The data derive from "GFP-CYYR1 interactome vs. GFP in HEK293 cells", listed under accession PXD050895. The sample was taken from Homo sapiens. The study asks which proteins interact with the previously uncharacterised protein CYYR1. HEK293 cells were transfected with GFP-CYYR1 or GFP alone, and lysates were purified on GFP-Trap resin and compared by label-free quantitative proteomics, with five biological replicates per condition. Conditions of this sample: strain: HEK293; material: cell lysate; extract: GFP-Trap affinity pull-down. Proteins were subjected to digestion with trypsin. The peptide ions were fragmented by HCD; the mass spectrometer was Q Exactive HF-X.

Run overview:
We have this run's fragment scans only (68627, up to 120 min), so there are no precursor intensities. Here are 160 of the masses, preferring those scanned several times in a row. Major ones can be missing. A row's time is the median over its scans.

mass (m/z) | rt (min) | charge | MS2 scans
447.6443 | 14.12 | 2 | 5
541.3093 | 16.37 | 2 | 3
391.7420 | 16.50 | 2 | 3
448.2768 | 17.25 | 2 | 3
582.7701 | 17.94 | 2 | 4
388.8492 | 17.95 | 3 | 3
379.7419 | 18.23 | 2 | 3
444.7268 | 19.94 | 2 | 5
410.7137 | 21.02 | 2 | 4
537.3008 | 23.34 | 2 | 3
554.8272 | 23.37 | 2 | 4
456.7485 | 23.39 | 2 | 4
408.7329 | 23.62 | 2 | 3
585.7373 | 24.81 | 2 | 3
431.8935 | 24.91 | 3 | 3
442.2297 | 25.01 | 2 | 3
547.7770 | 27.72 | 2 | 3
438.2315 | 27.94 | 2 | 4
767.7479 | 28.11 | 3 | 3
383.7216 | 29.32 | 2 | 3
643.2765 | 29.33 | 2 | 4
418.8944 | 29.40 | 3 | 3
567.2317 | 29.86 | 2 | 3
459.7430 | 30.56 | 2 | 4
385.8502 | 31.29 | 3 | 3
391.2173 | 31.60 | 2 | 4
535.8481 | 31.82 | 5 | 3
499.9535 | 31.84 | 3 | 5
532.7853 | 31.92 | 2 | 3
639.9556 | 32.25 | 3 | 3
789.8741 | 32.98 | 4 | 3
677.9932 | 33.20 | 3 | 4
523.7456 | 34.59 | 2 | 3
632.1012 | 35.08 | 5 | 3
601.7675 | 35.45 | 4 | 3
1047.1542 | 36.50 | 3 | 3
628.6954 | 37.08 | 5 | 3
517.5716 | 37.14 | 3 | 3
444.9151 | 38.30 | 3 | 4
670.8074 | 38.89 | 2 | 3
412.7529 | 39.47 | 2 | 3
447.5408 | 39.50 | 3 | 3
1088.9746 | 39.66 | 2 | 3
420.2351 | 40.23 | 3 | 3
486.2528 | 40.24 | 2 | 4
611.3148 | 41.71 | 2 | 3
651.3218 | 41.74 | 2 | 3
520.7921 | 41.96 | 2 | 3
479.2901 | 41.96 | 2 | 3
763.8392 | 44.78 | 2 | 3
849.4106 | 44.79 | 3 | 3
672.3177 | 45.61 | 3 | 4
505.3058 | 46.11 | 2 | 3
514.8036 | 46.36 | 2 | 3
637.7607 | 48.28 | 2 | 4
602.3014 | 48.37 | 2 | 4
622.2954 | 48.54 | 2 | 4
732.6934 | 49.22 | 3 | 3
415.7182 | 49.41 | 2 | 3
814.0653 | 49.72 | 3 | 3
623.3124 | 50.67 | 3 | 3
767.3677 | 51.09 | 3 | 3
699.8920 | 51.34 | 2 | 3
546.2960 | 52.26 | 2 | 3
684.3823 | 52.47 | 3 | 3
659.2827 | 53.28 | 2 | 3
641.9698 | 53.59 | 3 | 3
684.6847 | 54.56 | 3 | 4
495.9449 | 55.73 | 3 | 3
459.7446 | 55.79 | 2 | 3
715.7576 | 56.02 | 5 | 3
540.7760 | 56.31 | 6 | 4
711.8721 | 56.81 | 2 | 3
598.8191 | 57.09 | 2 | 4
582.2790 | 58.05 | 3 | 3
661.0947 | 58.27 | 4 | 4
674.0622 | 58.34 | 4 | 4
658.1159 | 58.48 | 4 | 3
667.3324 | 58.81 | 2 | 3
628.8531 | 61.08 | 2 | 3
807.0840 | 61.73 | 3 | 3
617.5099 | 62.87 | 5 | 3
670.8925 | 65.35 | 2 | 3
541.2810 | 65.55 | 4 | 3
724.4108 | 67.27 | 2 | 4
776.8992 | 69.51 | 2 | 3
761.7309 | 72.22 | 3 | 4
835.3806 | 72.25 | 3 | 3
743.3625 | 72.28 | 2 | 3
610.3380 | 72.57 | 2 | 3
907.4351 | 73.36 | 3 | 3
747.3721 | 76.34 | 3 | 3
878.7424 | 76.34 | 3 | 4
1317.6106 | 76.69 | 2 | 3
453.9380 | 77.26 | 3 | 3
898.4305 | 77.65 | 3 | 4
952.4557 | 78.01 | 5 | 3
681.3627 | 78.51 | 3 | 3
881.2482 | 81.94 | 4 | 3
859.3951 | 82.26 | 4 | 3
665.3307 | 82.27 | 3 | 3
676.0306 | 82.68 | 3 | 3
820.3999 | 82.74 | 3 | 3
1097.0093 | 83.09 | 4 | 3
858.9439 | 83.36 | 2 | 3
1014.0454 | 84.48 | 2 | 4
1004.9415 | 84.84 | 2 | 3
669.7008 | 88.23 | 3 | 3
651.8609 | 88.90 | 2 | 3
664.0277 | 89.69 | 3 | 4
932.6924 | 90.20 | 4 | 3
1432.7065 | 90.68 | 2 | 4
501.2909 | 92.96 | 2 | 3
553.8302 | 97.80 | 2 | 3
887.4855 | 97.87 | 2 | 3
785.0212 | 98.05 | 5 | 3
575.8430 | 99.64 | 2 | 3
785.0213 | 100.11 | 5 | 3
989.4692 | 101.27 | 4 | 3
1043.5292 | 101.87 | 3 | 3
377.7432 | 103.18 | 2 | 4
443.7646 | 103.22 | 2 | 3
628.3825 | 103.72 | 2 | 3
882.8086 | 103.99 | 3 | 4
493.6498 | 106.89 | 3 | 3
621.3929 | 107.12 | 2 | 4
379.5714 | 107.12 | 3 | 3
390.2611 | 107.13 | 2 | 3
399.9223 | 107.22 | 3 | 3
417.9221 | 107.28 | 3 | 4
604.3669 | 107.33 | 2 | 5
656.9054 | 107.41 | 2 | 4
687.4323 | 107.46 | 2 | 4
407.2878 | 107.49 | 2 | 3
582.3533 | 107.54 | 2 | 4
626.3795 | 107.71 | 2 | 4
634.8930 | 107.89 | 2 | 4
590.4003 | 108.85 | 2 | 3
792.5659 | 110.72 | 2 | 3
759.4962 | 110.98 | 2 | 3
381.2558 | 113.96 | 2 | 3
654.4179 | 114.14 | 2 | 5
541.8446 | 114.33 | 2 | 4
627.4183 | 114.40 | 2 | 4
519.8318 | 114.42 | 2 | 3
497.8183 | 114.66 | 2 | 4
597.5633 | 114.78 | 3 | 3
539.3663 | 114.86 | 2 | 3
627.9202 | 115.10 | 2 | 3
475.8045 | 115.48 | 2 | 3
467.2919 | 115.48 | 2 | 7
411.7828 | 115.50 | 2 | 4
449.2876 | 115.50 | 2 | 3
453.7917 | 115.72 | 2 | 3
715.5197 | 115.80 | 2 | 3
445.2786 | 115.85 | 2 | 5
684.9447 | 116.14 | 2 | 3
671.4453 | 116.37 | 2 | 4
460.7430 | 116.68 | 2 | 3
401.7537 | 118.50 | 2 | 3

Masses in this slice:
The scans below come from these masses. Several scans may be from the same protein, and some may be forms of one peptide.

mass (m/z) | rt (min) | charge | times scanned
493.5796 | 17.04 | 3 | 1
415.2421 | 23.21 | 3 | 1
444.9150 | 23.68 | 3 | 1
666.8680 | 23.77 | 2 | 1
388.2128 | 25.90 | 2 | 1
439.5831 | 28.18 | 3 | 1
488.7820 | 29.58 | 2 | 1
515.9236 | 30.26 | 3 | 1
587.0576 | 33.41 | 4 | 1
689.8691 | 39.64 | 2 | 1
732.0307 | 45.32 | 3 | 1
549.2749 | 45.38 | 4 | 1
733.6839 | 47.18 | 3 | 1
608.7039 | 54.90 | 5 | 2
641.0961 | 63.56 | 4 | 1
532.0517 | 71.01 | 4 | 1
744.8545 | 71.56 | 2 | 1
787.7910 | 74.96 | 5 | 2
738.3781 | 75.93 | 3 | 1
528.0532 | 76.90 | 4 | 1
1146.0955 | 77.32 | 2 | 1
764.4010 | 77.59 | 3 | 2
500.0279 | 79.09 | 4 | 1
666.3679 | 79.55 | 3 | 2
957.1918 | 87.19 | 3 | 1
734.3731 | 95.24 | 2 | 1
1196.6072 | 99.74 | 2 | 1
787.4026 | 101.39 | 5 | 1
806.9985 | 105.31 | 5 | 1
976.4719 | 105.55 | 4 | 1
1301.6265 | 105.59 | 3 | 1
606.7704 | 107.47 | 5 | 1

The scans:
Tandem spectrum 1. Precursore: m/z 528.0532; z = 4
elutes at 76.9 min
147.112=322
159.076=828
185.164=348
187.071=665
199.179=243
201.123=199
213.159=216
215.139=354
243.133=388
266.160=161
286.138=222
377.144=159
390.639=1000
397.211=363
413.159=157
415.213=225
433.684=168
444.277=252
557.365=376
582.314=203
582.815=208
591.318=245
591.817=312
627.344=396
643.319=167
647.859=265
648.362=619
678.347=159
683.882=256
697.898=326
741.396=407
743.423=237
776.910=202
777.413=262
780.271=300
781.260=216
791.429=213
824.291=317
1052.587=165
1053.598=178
ID: KLTTLADLFRPPIDLMHK - highly likely, 90%
Source protein: UBX domain-containing protein 7 (UBXN7, O94888)
Fragment matches:
y1 147.112
y2-H2O 266.160
y3 415.213
b4 444.277
b5 557.365
y10 2+ 627.344
y5 643.319
y11 2+ 683.882
y12 2+ 741.396
b7 743.423
y13 2+ 776.910
y13 2+ iso1 777.413

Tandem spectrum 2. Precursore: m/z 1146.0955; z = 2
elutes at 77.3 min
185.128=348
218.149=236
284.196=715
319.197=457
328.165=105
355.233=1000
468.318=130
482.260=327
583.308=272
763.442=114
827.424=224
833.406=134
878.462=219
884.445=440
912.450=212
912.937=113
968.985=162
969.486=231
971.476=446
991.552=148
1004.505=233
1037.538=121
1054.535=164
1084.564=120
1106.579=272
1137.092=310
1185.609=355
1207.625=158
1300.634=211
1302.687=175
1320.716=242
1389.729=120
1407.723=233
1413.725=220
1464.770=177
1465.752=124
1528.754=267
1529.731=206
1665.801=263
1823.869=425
ID: ALVAIGTHDLDTLSGPFTYTAK - almost certain, 99%
Source protein: Phenylalanine--tRNA ligase beta subunit (FARSB, Q9NSD9)
Fragment matches:
b2 185.128
y2 218.149
b3 284.196
y3 319.197
b4 355.233
b5 468.318
y4 482.260
y5 583.308
b8 763.442
y7 827.424
y15 2+ 833.406
b9 878.462
y8 884.445
y17 2+ 912.450
y18 2+ 968.985
y18 2+ iso1 969.486
y9 971.476
b10 991.552
y19 2+ 1004.505
b20 2+ 1037.538
y10 1084.564
b11 1106.579
precursor-H2O 2+ 1137.092
y11 1185.609
b12 1207.625
y12 1300.634
b13-H2O 1302.687
b13 1320.716
b14-H2O 1389.729
b14 1407.723
y13 1413.725
b15 1464.770
y14 1528.754
y15 1665.801
y17 1823.869

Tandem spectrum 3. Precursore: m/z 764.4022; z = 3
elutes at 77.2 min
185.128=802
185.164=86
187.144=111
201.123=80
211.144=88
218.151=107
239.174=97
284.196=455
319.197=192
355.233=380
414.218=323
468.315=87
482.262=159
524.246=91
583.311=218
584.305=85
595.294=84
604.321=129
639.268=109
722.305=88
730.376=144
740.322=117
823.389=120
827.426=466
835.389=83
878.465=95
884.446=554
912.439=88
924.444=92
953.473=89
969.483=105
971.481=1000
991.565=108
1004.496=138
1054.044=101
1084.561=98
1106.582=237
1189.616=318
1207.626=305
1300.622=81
The same neutral mass as scan 2, at another charge and at about the same time. The peaks in common include that scan's y5, y7, y8, y9, y10, y12, y17 2+ and y19 2+.
ID: ALVAIGTHDLDTLSGPFTYTAK - almost certain, 99%
Source protein: Phenylalanine--tRNA ligase beta subunit (FARSB, Q9NSD9)
Fragment matches:
b2 185.128
y2-NH3 201.123
y2 218.151
b3 284.196
y3 319.197
b4 355.233
y7 2+ 414.218
b5 468.315
y4 482.262
y5 583.311
y11-H2O 2+ 584.305
b12 2+ 604.321
y6 730.376
y7 827.426
b9 878.465
y8 884.446
y17 2+ 912.439
y9-H2O 953.473
y9 971.481
b10 991.565
y19 2+ 1004.496
y20 2+ 1054.044
y10 1084.561
b11 1106.582
b12-H2O 1189.616
b12 1207.626
y12 1300.622

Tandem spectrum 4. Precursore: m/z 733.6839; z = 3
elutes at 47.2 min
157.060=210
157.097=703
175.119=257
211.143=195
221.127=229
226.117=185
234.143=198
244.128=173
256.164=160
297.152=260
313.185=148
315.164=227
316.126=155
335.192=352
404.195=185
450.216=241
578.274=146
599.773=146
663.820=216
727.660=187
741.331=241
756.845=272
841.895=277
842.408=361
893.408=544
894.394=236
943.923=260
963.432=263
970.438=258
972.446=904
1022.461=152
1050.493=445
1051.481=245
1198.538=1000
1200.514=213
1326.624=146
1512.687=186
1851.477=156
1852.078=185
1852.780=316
ID: VGVGTCGIADKPMTQYQDTSK - almost certain, 99%
Source protein: Survival of motor neuron-related-splicing factor 30 (SMNDC1, O75940)
Fragment matches:
b2 157.097
y2 234.143
int. DK 244.128
b3 256.164
b4 313.185
int. ADK 315.164
y3 335.192
y4 450.216
y5 578.274
y10 2+ 599.773
y11 2+ 663.820
y6 741.331
y13 2+ 756.845
y15 2+ 841.895
y16 2+ 893.408
y17 2+ 943.923
y18-H2O 2+ 963.432
y8 970.438
y18 2+ 972.446
y20 2+ 1050.493
y10 1198.538
y11 1326.624
y13 1512.687

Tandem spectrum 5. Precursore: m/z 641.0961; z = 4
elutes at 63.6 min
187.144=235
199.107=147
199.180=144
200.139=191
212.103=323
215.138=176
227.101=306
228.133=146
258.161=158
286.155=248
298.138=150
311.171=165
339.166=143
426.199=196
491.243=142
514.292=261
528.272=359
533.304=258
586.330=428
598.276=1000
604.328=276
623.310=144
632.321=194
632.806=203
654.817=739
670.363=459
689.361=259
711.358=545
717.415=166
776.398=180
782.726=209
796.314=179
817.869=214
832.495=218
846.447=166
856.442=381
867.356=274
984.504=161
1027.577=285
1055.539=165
ID: RENISHNTQDILIPNVLLSQEK - highly likely, 90%
Source protein: A-kinase anchor protein 13 (AKAP13, Q12802)
Fragment matches:
int. NI-CO 200.139
int. PN 212.103
int. NI 228.133
int. PNV 311.171
y4 491.243
y9 2+ 514.292
b10 2+ 598.276
y5 604.328
b11 2+ 654.817
b12 2+ 711.358
y6 717.415
y9 1027.577

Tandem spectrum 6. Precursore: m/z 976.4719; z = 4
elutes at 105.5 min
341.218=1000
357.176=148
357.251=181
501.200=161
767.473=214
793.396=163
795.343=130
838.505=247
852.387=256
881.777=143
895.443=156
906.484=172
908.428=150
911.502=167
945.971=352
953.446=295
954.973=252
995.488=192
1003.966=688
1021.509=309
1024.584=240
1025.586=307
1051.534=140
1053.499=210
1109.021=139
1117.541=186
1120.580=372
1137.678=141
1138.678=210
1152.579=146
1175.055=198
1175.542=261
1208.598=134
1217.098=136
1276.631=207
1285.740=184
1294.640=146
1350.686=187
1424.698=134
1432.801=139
ID: LVEWHQLDVSSFLDQVTGFLGEHGQLDGLSSS(ph)PPK - about even, 50% / LVEWHQLDVSSFLDQVTGFLGEHGQLDGLS(ph)SSPPK - less likely, 25% / LVEWHQLDVSSFLDQVTGFLGEHGQLDGLSS(ph)SPPK - less likely, 15%
Source protein: UBX domain-containing protein 7 (UBXN7, O94888)
Fragment matches (first sequence):
y3 341.218
int. QLD 357.176
b6 793.396
y8 852.387
b7 906.484
y18 2+ 953.446
y19-H3PO4 2+ 954.973
y19 2+ 1003.966
b8 1021.509
y20 2+ 1053.499
y21-NH3 2+ 1109.021
b9 1120.580
b11-H2O 1276.631
b11 1294.640
b12-NH3 1424.698

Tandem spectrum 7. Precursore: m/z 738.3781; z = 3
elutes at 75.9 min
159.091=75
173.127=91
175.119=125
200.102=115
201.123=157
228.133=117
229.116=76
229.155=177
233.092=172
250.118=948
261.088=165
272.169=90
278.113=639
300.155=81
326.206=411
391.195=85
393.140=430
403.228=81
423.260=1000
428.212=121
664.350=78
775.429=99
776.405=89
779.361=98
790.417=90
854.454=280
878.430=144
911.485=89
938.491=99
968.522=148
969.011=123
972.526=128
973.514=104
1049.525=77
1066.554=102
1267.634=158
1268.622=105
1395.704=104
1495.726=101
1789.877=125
ID: NYDIGAALDTIQYSKHPPPL - highly likely, 90%
Source protein: Sequestosome-1 (SQSTM1, Q13501)
Fragment matches:
int. GAA 200.102
int. DI-CO 201.123
int. DI 229.116
y2 229.155
a2 250.118
b2-NH3 261.088
b2 278.113
int. ALD 300.155
y3 326.206
b3 393.140
y4 423.260
y14 2+ 790.417
y16 2+ 854.454
y18 2+ 968.522
y9-NH3 1049.525
y9 1066.554
y12 1395.704

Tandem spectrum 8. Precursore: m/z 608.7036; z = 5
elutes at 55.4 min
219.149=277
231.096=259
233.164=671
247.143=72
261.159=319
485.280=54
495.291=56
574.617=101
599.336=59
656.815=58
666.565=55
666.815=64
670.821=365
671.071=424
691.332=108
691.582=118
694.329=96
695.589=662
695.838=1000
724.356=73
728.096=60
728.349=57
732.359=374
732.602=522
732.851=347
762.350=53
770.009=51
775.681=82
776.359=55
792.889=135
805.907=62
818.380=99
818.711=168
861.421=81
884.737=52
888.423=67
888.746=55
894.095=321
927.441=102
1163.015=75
ID: no confident match

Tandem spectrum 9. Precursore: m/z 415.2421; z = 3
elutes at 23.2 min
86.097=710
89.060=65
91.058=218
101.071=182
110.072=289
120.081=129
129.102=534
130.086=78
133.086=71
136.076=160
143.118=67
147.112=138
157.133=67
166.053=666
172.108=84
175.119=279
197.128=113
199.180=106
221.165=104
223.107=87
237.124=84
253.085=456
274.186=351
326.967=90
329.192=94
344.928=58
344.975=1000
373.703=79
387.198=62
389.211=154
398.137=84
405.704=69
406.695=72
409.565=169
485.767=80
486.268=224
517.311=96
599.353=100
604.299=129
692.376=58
ID: SRLELQKDVR - almost certain, 99%
Source protein: Structural maintenance of chromosomes protein 3 (SMC3, Q9UQE7)
Fragment matches:
imm. L/I 86.097
imm. Q 101.071
y1 175.119
y2 274.186
y3 389.211
precursor-NH3 3+ 409.565
b8 2+ 485.767
b4 486.268
y4 517.311
b5 599.353

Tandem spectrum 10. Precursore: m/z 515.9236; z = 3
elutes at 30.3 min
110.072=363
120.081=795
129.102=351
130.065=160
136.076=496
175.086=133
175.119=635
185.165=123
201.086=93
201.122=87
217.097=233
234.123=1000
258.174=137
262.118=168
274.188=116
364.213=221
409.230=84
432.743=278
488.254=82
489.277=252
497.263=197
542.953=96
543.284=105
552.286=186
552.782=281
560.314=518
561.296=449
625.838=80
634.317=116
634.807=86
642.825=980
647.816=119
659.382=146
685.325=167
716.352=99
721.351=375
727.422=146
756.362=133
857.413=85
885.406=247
ID: NFYQEHPDLARR - almost certain, 99%
Source protein: Probable ATP-dependent RNA helicase DDX5 (DDX5, P17844)
Fragment matches:
imm. H 110.072
imm. F 120.081
imm. Y 136.076
y1 175.119
a2 234.123
y4 2+ 258.174
b2 262.118
y6 2+ 364.213
y7 2+ 432.743
y8-H2O 2+ 488.254
y8 2+ 497.263
y9-H2O 2+ 552.286
y9-NH3 2+ 552.782
y9 2+ 561.296
y10-NH3 2+ 634.317
y10 2+ 642.825
y11 2+ 716.352
y6 727.422

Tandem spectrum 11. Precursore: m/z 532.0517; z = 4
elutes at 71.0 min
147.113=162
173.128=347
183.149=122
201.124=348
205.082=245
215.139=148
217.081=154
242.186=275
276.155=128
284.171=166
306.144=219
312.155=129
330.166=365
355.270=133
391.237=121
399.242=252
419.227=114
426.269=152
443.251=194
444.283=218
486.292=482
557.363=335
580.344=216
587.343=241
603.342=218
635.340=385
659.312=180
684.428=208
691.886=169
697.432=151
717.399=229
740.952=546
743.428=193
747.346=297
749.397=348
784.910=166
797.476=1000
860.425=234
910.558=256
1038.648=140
Against scan 1, the neutral mass is about 15.99 Da heavier. Shared peaks include that scan's b4, b5, b7 and y1. Moved by the same mass, divided by the ion's charge: that scan's y5 to 659.312, y10 2+ to 635.340, y11 2+ to 691.886, y12 2+ to 749.397, y13 2+ to 784.910.
ID: KLTTLADLFRPPIDLM(ox)HK - almost certain, 99%
Source protein: UBX domain-containing protein 7 (UBXN7, O94888)
Fragment matches:
y1 147.113
b2 242.186
y2 284.171
y5 2+ 330.166
b4-H2O 426.269
b4 444.283
b5 557.363
b10 2+ 580.344
y10-CH4SO 2+ 603.342
y10 2+ 635.340
y5 659.312
y11 2+ 691.886
y12-CH4SO 2+ 717.399
b7 743.428
y12 2+ 749.397
y13 2+ 784.910

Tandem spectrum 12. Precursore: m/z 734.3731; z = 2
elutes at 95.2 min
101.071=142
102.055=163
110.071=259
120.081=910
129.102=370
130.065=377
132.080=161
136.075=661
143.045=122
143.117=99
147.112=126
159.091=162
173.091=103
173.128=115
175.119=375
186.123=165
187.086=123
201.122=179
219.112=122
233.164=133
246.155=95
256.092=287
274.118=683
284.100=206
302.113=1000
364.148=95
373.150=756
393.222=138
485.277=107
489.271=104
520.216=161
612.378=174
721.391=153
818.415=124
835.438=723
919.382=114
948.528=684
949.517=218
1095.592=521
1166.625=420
ID: DWAFINTNIFAR - almost certain, 99%
Source protein: Ribosome biogenesis protein SLX9 homolog (SLX9, Q9NSI2)
Fragment matches:
imm. F 120.081
imm. W 159.091
y1 175.119
int. AF 219.112
y2 246.155
a2 274.118
b2-H2O 284.100
b2 302.113
b3 373.150
y3 393.222
b4 520.216
y6 721.391
y7-NH3 818.415
y7 835.438
y8 948.528
y9 1095.592
y10 1166.625

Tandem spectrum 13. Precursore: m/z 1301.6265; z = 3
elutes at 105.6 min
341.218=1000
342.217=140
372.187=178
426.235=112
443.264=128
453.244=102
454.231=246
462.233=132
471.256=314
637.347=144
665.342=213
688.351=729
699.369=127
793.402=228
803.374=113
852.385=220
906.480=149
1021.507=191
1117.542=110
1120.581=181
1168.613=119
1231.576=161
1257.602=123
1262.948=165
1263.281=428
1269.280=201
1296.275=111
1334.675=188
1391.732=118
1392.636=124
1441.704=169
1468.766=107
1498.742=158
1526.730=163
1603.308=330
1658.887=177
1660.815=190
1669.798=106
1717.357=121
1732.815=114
ID: LVEWHQLDVSSFLDQVTGFLGEHGQLDGLSSS(ph)PPK - more likely than not, 65% / LVEWHQLDVSSFLDQVTGFLGEHGQLDGLS(ph)SSPPK - less likely, 15% / LVEWHQLDVSSFLDQVTGFLGEHGQLDGLSS(ph)SPPK - less likely, 10%
Source protein: UBX domain-containing protein 7 (UBXN7, O94888)
Fragment matches (first sequence):
y3 341.218
a5 637.347
b5 665.342
b6 793.402
y8 852.385
b7 906.480
b8 1021.507
y21 2+ 1117.542
b9 1120.581
y23 2+ 1231.576
b12 1441.704
b14 1669.798
b32-H3PO4 2+ 1732.815

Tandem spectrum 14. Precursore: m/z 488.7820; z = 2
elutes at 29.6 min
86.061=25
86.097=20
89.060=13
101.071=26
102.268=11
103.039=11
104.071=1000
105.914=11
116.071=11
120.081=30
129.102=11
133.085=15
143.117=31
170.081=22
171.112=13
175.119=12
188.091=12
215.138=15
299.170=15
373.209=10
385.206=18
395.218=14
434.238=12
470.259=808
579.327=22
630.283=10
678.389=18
ID: GLQVFKER - highly likely, 90%
Source protein: Phenylalanine--tRNA ligase beta subunit (FARSB, Q9NSD9)
Fragment matches:
imm. L/I 86.097
imm. Q 101.071
imm. F 120.081
a2 143.117
b2 171.112
y1 175.119
b3 299.170
y6-NH3 2+ 395.218
y4 579.327
y5 678.389

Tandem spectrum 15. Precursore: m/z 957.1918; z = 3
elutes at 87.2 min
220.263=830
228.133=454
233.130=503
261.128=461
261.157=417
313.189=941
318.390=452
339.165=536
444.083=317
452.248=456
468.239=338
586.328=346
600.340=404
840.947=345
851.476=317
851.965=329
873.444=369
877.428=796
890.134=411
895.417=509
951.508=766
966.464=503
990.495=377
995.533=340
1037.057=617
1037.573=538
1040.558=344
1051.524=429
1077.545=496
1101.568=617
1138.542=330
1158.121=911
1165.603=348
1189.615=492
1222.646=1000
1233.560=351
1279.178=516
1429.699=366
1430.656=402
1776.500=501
ID: LAQLELENKELRELLSISSESLQAR - highly likely, 90%
Source protein: Suppressor of IKBKE 1 (SIKE1, Q9BRV8)
Fragment matches:
b3 313.189
y15 2+ 851.476
y8 877.428
precursor-NH3 3+ 951.508
y9 990.495
y18 2+ 1037.057
b18 2+ 1040.558
y10 1077.545
y19 2+ 1101.568
y20 2+ 1158.121
y21 2+ 1222.646
y22 2+ 1279.178

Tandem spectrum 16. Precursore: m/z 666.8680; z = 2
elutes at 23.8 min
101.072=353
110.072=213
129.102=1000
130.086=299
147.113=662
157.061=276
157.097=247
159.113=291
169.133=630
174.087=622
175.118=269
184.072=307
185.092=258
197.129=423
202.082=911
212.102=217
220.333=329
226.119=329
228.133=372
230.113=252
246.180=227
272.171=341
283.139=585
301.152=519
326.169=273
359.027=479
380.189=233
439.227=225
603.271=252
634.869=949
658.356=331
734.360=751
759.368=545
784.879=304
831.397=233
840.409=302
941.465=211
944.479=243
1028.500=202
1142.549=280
ID: EM(ox)VRADLINKK - highly likely, 90%
Source protein: Phenylalanine--tRNA ligase beta subunit (FARSB, Q9NSD9)
Fragment matches:
y1-H2O 129.102
y1-NH3 130.086
y1 147.113
precursor-CH4SO 2+ 634.869
precursor-NH3 2+ 658.356
b7 831.397
b8 944.479

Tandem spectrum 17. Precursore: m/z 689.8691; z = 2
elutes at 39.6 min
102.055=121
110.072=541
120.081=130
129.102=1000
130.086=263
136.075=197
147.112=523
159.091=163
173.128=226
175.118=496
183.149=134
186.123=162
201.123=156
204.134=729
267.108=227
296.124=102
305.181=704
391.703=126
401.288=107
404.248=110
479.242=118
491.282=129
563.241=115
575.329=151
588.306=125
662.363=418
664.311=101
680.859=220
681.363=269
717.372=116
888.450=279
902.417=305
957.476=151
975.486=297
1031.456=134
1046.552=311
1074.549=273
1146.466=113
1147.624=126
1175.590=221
ID: RSIFASPESVTGK - almost certain, 99%
Source protein: Survival of motor neuron-related-splicing factor 30 (SMNDC1, O75940)
Fragment matches:
imm. E 102.055
imm. F 120.081
y1-H2O 129.102
y1-NH3 130.086
y1 147.112
int. SI-CO 173.128
y2-H2O 186.123
int. SI 201.123
y2 204.134
y3 305.181
y4 404.248
b9-H2O 2+ 479.242
y5 491.282
b5 575.329
b11 2+ 588.306
b6 662.363
precursor-H2O 2+ 680.859
precursor-NH3 2+ 681.363
y7 717.372
b8 888.450
b9-H2O 957.476
b9 975.486
b10 1074.549
b11 1175.590

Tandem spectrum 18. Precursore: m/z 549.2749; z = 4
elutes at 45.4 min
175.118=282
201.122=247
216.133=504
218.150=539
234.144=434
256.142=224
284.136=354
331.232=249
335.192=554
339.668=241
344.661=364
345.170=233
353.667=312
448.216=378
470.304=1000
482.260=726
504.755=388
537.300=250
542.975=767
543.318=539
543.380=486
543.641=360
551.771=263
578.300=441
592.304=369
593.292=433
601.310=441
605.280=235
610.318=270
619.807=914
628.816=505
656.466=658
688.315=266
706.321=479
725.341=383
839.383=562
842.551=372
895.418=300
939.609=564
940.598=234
ID: SKEIENGHIFTVNDQFTSK - almost certain, 99%
Source protein: Cullin-3 (CUL3, Q13618)
Fragment matches:
int. TV 201.122
b2 216.133
y2 234.144
y3 335.192
b3 345.170
b8 2+ 448.216
y4 482.260
b9 2+ 504.755
b10 2+ 578.300
y5-H2O 592.304
y5-NH3 593.292
y5 610.318
b11-H2O 2+ 619.807
b11 2+ 628.816
y6 725.341
y7 839.383
b8 895.418

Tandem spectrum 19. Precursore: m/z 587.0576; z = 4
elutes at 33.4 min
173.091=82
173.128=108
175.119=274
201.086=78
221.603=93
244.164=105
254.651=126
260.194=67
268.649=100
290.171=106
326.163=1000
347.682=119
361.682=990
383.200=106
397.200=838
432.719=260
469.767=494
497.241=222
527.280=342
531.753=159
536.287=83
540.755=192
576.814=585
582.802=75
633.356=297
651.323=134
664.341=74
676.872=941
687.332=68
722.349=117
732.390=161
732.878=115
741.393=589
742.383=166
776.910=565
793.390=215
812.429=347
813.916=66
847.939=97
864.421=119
ID: LREHDAAAESLVDQSAALHRR - almost certain, 99%
Source protein: Suppressor of IKBKE 1 (SIKE1, Q9BRV8)
Fragment matches:
int. AE-CO 173.091
y1 175.119
int. AE 201.086
b4 2+ 268.649
b5 2+ 326.163
b6 2+ 361.682
b7 2+ 397.200
b8 2+ 432.719
y8 2+ 469.767
b9 2+ 497.241
y9 2+ 527.280
b10-H2O 2+ 531.753
b10 2+ 540.755
y10 2+ 576.814
precursor-NH3 4+ 582.802
y11 2+ 633.356
b5 651.323
y12 2+ 676.872
b6 722.349
y13-H2O 2+ 732.390
y13-NH3 2+ 732.878
y13 2+ 741.393
y14 2+ 776.910
b7 793.390
y15 2+ 812.429

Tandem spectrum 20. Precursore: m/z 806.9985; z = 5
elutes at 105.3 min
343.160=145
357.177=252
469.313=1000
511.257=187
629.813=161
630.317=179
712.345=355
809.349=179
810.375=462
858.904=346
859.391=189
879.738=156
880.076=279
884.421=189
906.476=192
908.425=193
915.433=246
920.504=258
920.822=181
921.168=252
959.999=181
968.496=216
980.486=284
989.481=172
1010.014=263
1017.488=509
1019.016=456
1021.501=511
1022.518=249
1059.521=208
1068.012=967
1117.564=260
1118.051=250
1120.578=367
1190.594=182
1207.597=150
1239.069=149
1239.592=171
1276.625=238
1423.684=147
ID: LVEWHQLDVSSFLDQVTGFLGEHGQLDGLSSS(ph)PPKK - more likely than not, 70% / LVEWHQLDVSSFLDQVTGFLGEHGQLDGLSS(ph)SPPKK - less likely, 10% / LVEWHQLDVSSFLDQVTGFLGEHGQLDGLS(ph)SSPPKK - less likely, 5%
Source protein: UBX domain-containing protein 7 (UBXN7, O94888)
Fragment matches (first sequence):
int. DQV 343.160
int. QLD 357.177
y4 469.313
b8 2+ 511.257
y20 3+ 712.345
y7 810.375
y16 2+ 858.904
b7 906.476
y17 2+ 915.433
y19-H3PO4 2+ 968.496
y9 980.486
y19 2+ 1017.488
b18-H2O 2+ 1019.016
b8 1021.501
y20 2+ 1068.012
y21 2+ 1117.564
b9 1120.578
b10-NH3 1190.594
b10 1207.597
y23 2+ 1239.069
b11-H2O 1276.625
b12-H2O 1423.684

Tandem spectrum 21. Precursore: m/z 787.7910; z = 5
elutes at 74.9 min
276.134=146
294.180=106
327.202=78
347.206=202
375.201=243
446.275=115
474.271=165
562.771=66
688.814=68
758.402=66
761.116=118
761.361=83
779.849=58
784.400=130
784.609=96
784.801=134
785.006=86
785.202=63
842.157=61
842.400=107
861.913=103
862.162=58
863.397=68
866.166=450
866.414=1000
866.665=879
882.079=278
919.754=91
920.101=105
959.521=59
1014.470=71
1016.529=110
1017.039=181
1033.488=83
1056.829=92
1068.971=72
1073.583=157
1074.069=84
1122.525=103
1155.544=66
ID: FAGVVPPVAGPWLGVEWDNPERGKHDGSHEGTVYFK - highly likely, 90%
Source protein: Tubulin-specific chaperone E (TBCE, Q15813)
Fragment matches:
b3 276.134
y2 294.180
int. AGVV 327.202
a4 347.206
b4 375.201
a5 446.275
b5 474.271
y10 2+ 562.771
y12 2+ 688.814
y23 3+ 882.079
y28 3+ 1056.829

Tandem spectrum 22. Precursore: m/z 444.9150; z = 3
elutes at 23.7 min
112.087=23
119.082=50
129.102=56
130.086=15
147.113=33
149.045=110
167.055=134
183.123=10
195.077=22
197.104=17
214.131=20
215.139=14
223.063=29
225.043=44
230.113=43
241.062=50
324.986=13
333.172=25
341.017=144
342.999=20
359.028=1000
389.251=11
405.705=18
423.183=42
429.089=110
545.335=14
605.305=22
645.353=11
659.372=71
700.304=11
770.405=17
ID: EM(ox)VRADLINKK - about even, 60%
Source protein: Phenylalanine--tRNA ligase beta subunit (FARSB, Q9NSD9), if the peptide is right
Fragment matches:
imm. R-NH3 112.087
y1-H2O 129.102
y1-NH3 130.086
y1 147.113
y3 389.251
b6-H2O 700.304

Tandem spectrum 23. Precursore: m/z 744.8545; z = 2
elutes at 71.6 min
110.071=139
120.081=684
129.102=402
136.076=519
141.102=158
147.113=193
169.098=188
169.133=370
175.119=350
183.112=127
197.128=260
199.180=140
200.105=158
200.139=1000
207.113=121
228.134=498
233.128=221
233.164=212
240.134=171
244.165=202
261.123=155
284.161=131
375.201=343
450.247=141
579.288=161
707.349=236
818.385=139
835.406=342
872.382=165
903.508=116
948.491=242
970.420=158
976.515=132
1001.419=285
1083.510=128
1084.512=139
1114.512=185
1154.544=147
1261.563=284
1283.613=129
ID: NIFIECTGTDFTK - highly likely, 90%
Source protein: Phenylalanine--tRNA ligase beta subunit (FARSB, Q9NSD9)
Fragment matches:
imm. F 120.081
y1-H2O 129.102
y1 147.113
a2 200.139
b2 228.134
b3 375.201
y8 872.382
y9 1001.419
y10 1114.512
y11 1261.563

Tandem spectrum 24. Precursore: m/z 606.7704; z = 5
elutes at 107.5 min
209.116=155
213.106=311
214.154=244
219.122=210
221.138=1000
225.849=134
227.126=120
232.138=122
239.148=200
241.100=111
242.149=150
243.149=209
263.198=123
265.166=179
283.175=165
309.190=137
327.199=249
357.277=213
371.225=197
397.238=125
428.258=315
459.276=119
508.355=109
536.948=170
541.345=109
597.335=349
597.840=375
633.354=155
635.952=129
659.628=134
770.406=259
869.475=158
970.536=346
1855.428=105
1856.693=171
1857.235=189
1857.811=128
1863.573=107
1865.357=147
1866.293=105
ID: not identified

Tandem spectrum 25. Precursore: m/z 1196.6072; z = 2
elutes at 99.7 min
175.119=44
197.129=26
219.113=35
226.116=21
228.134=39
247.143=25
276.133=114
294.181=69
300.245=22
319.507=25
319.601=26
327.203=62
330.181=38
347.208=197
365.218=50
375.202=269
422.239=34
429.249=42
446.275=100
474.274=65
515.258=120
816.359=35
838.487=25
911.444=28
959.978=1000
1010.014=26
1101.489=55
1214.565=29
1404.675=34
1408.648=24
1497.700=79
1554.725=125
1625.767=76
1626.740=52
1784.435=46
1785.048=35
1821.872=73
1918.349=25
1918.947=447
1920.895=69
Relative to scan 21, the neutral mass is about 1542.72 Da lighter. The peaks in common include scan 21's b3, b4 and b5.
ID: FAGVVPPVAGPWLGVEWDNPER - almost certain, 99%
Source protein: Tubulin-specific chaperone E (TBCE, Q15813)
Fragment matches:
y1 175.119
int. VP 197.129
b2 219.113
int. AGV 228.134
b3 276.133
int. VPP 294.181
int. AGVV 327.203
a4 347.208
int. PPVA 365.218
b4 375.202
int. PPVAG 422.239
a5 446.275
b5 474.274
y4 515.258
y6 816.359
b9 838.487
y16 2+ 911.444
y17 2+ 959.978
y9 1101.489
y10 1214.565
y12 1497.700
y13 1554.725
y14 1625.767
y16 1821.872
y17 1918.947

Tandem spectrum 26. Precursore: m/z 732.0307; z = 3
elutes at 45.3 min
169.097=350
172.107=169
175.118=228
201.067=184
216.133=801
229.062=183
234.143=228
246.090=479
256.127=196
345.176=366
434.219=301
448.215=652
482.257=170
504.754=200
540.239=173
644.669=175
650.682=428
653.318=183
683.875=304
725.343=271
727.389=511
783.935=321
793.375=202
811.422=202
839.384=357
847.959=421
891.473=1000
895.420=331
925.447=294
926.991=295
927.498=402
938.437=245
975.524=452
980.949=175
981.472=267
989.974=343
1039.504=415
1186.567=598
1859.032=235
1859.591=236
The same neutral mass as scan 18, in a different charge state and at about the same time. Shared peaks include that scan's b3, b8, b8 2+, b9 2+, y2, y4, y6 and y7.
ID: SKEIENGHIFTVNDQFTSK - almost certain, 99%
Source protein: Cullin-3 (CUL3, Q13618)
Fragment matches:
b2 216.133
y2 234.143
b3 345.176
b8 2+ 448.215
y4 482.257
b9 2+ 504.754
y6 725.343
y7 839.384
b8 895.420
y16 2+ 925.447
y17 2+ 989.974
y9 1039.504
y10 1186.567

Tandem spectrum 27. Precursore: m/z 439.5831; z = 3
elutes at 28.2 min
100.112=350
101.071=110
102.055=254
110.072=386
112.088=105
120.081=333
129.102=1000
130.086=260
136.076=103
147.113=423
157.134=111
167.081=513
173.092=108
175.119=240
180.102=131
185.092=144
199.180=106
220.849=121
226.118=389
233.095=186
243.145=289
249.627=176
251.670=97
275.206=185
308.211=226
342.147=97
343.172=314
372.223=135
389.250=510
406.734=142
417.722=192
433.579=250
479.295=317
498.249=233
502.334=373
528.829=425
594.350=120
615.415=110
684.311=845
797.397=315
ID: EMVRADLINKK - almost certain, 99%
Source protein: Phenylalanine--tRNA ligase beta subunit (FARSB, Q9NSD9)
Fragment matches:
a1 102.055
imm. R-NH3 112.088
y1-H2O 129.102
y1-NH3 130.086
y1 147.113
a2 233.095
int. NK 243.145
b4-H2O 2+ 249.627
y4 2+ 251.670
y2 275.206
y5 2+ 308.211
b3-H2O 342.147
int. RAD 343.172
y3-NH3 372.223
y3 389.250
precursor-H2O 3+ 433.579
y8 2+ 479.295
b4-H2O 498.249
y4 502.334
y9 2+ 528.829
y10 2+ 594.350
y5 615.415
b6-H2O 684.311
b7-H2O 797.397

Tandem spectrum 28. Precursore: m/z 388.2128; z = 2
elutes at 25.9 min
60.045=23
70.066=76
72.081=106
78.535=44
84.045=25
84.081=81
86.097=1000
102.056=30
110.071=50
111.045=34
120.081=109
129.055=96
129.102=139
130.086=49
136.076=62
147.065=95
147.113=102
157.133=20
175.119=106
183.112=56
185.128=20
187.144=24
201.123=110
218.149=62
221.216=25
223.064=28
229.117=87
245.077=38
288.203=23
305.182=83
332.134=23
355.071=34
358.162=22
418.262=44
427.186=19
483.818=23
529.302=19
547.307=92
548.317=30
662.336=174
ID: LDELSAK - almost certain, 99%
Source protein: Structural maintenance of chromosomes protein 3 (SMC3, Q9UQE7)
Fragment matches:
imm. S 60.045
imm. E-H2O 84.045
imm. K-NH3 84.081
imm. L/I 86.097
imm. E 102.056
y1-H2O 129.102
y1-NH3 130.086
y1 147.113
a2 201.123
y2 218.149
b2 229.117
int. DE 245.077
y3 305.182
b3 358.162
y4 418.262
y5-H2O 529.302
y5 547.307
y6 662.336

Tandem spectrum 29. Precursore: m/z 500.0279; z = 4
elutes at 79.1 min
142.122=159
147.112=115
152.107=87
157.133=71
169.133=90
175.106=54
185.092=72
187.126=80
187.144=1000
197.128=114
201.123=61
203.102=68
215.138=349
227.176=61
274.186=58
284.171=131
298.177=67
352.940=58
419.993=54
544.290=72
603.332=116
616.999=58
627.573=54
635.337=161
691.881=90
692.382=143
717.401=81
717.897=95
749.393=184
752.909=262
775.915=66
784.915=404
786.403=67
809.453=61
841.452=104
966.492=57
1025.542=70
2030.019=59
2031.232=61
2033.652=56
Against scan 11, the neutral mass is about 128.10 Da lighter. Shared peaks include scan 11's y1, y2, y10 2+, y11 2+, y12 2+ and y13 2+.
ID: LTTLADLFRPPIDLM(ox)HK - almost certain, 99%
Source protein: UBX domain-containing protein 7 (UBXN7, O94888)
Fragment matches:
y1 147.112
int. TT-CO 175.106
int. TT-H2O 185.092
a2 187.144
b2-H2O 197.128
int. TT 203.102
b2 215.138
y2 284.171
b3-H2O 298.177
y4 544.290
y10 2+ 635.337
y11 2+ 691.881
y11 2+ iso1 692.382
y12 2+ 749.393
y13-CH4SO 2+ 752.909
y13-H2O 2+ 775.915
y13 2+ 784.915
y14-CH4SO 2+ 809.453
y14 2+ 841.452
y8 966.492

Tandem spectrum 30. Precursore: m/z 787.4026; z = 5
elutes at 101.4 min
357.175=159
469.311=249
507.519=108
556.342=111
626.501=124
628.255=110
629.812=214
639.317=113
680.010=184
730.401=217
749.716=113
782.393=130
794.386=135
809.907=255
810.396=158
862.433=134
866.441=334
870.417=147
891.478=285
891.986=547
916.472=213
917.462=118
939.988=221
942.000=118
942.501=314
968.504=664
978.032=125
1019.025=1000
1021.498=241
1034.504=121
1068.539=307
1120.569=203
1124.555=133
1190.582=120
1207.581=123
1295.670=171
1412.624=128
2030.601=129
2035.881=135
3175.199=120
ID: LVEWHQLDVSSFLDQVTGFLGEHGQLD(-h2o)GLSSSPPKK - less likely, 25% / LVEWHQLDVSSFLDQVTGFLGE(-h2o)HGQLDGLSSSPPKK - less likely, 5%
Source protein: UBX domain-containing protein 7 (UBXN7, O94888), if the peptide is right
Fragment matches (first sequence):
int. QLD 357.175
y4 469.311
y5 556.342
b11-NH3 2+ 639.317
y7 730.401
y16 2+ 809.907
y17 2+ 866.441
y18 2+ 939.988
y19 2+ 968.504
y20 2+ 1019.025
b8 1021.498
y21 2+ 1068.539
b9 1120.569
b10-NH3 1190.582
b10 1207.581
y13 1295.670

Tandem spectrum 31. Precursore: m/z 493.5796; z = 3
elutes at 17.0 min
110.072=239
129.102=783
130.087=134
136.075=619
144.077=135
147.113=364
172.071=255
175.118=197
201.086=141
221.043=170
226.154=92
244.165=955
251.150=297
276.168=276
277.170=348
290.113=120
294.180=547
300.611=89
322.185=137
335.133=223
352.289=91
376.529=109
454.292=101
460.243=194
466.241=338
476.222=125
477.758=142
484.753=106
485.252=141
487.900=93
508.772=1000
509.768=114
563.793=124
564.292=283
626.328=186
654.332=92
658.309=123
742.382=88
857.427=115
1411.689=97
ID: NGYQPHRPPGGGGGK - highly likely, 90%
Source protein: 7SK snRNA methylphosphate capping enzyme (MEPCE, Q7L2J0)
Fragment matches:
imm. H 110.072
y1-H2O 129.102
y1-NH3 130.087
imm. Y 136.075
a2 144.077
y1 147.113
b2 172.071
b3 335.133
y10 2+ 460.243
precursor-NH3 3+ 487.900
y11 2+ 508.772
y12-NH3 2+ 564.292
y8 626.328
y13 2+ 654.332

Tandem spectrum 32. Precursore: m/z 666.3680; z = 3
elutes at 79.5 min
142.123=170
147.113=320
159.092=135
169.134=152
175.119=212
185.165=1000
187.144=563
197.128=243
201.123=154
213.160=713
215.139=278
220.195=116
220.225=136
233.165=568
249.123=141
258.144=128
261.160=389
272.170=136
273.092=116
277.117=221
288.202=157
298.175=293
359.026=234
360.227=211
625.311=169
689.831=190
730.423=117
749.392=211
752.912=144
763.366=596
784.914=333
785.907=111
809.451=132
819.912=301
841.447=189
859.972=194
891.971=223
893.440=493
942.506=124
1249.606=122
Same neutral mass as scan 29, in a different charge state and at about the same time. Recurring here: scan 29's b2, y1, y12 2+, y13 2+ and y14 2+.
ID: LTTLADLFRPPIDLM(ox)HK - highly likely, 90%
Source protein: UBX domain-containing protein 7 (UBXN7, O94888)
Fragment matches:
y1 147.113
a2 187.144
b2-H2O 197.128
b2 215.139
b3-H2O 298.175
y12 2+ 749.392
y13-CH4SO 2+ 752.912
y13 2+ 784.914
y14-CH4SO 2+ 809.451
y14 2+ 841.447
y15 2+ 891.971
y16 2+ 942.506

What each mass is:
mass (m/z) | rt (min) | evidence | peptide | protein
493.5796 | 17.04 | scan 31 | NGYQPHRPPGGGGGK | MEPCE
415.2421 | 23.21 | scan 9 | SRLELQKDVR | SMC3
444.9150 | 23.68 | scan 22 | EM(ox)VRADLINKK (uncertain) | FARSB, if the peptide is right
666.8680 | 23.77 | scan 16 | EM(ox)VRADLINKK | FARSB
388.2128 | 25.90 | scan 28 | LDELSAK | SMC3
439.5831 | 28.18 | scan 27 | EMVRADLINKK | FARSB
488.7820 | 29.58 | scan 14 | GLQVFKER | FARSB
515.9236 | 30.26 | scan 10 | NFYQEHPDLARR | DDX5
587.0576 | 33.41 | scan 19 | LREHDAAAESLVDQSAALHRR | SIKE1
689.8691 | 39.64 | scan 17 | RSIFASPESVTGK | SMNDC1
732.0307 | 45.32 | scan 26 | SKEIENGHIFTVNDQFTSK | CUL3
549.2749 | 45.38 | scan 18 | SKEIENGHIFTVNDQFTSK | CUL3
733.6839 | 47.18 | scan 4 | VGVGTCGIADKPMTQYQDTSK | SMNDC1
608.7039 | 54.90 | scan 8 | not assigned | -
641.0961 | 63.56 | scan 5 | RENISHNTQDILIPNVLLSQEK | AKAP13
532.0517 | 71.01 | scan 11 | KLTTLADLFRPPIDLM(ox)HK | UBXN7
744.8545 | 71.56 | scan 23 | NIFIECTGTDFTK | FARSB
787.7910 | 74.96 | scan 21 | FAGVVPPVAGPWLGVEWDNPERGKHDGSHEGTVYFK | TBCE
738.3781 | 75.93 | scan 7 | NYDIGAALDTIQYSKHPPPL | SQSTM1
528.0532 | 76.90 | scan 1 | KLTTLADLFRPPIDLMHK | UBXN7
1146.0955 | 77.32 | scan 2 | ALVAIGTHDLDTLSGPFTYTAK | FARSB
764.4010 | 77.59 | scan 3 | ALVAIGTHDLDTLSGPFTYTAK | FARSB
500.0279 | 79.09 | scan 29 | LTTLADLFRPPIDLM(ox)HK | UBXN7
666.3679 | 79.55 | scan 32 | LTTLADLFRPPIDLM(ox)HK | UBXN7
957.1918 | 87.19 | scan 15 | LAQLELENKELRELLSISSESLQAR | SIKE1
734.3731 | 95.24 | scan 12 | DWAFINTNIFAR | SLX9
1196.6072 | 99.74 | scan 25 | FAGVVPPVAGPWLGVEWDNPER | TBCE
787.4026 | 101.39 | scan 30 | LVEWHQLDVSSFLDQVTGFLGEHGQLD(-h2o)GLSSSPPKK (only a guess) | UBXN7, if the peptide is right
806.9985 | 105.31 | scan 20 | LVEWHQLDVSSFLDQVTGFLGEHGQLDGLSSS(ph)PPKK (site uncertain) | UBXN7
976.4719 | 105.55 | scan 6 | LVEWHQLDVSSFLDQVTGFLGEHGQLDGLSSS(ph)PPK (site uncertain) | UBXN7
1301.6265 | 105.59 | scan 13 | LVEWHQLDVSSFLDQVTGFLGEHGQLDGLSSS(ph)PPK (site uncertain) | UBXN7
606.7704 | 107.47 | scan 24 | not assigned | -

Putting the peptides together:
- Scans 1, 6, 11, 13, 20, 29 and 32: 4 peptides of UBX domain-containing protein 7 (UBXN7, O94888). These scans cover residues 134-151 and 239-274 of its 489 residues. Scan 30 may belong here too.
- Scans 2, 3, 14, 16, 23 and 27: 4 peptides of Phenylalanine--tRNA ligase beta subunit (FARSB, Q9NSD9). These scans cover residues 83-90, 155-176, 250-262 and 307-317 of its 589 residues. Scan 22 may belong here too.
- Scans 4 and 17: 2 peptides of Survival of motor neuron-related-splicing factor 30 (SMNDC1, O75940). These scans cover residues 196-229 of its 238 residues.
- Scans 9 and 28: 2 peptides of Structural maintenance of chromosomes protein 3 (SMC3, Q9UQE7). These scans cover residues 239-245 and 674-683 of its 1217 residues.
- Scans 15 and 19: 2 peptides of Suppressor of IKBKE 1 (SIKE1, Q9BRV8). These scans cover residues 19-39 and 170-194 of its 207 residues.
- Scans 21 and 25: 2 peptides of Tubulin-specific chaperone E (TBCE, Q15813). These scans cover residues 25-60 of its 527 residues.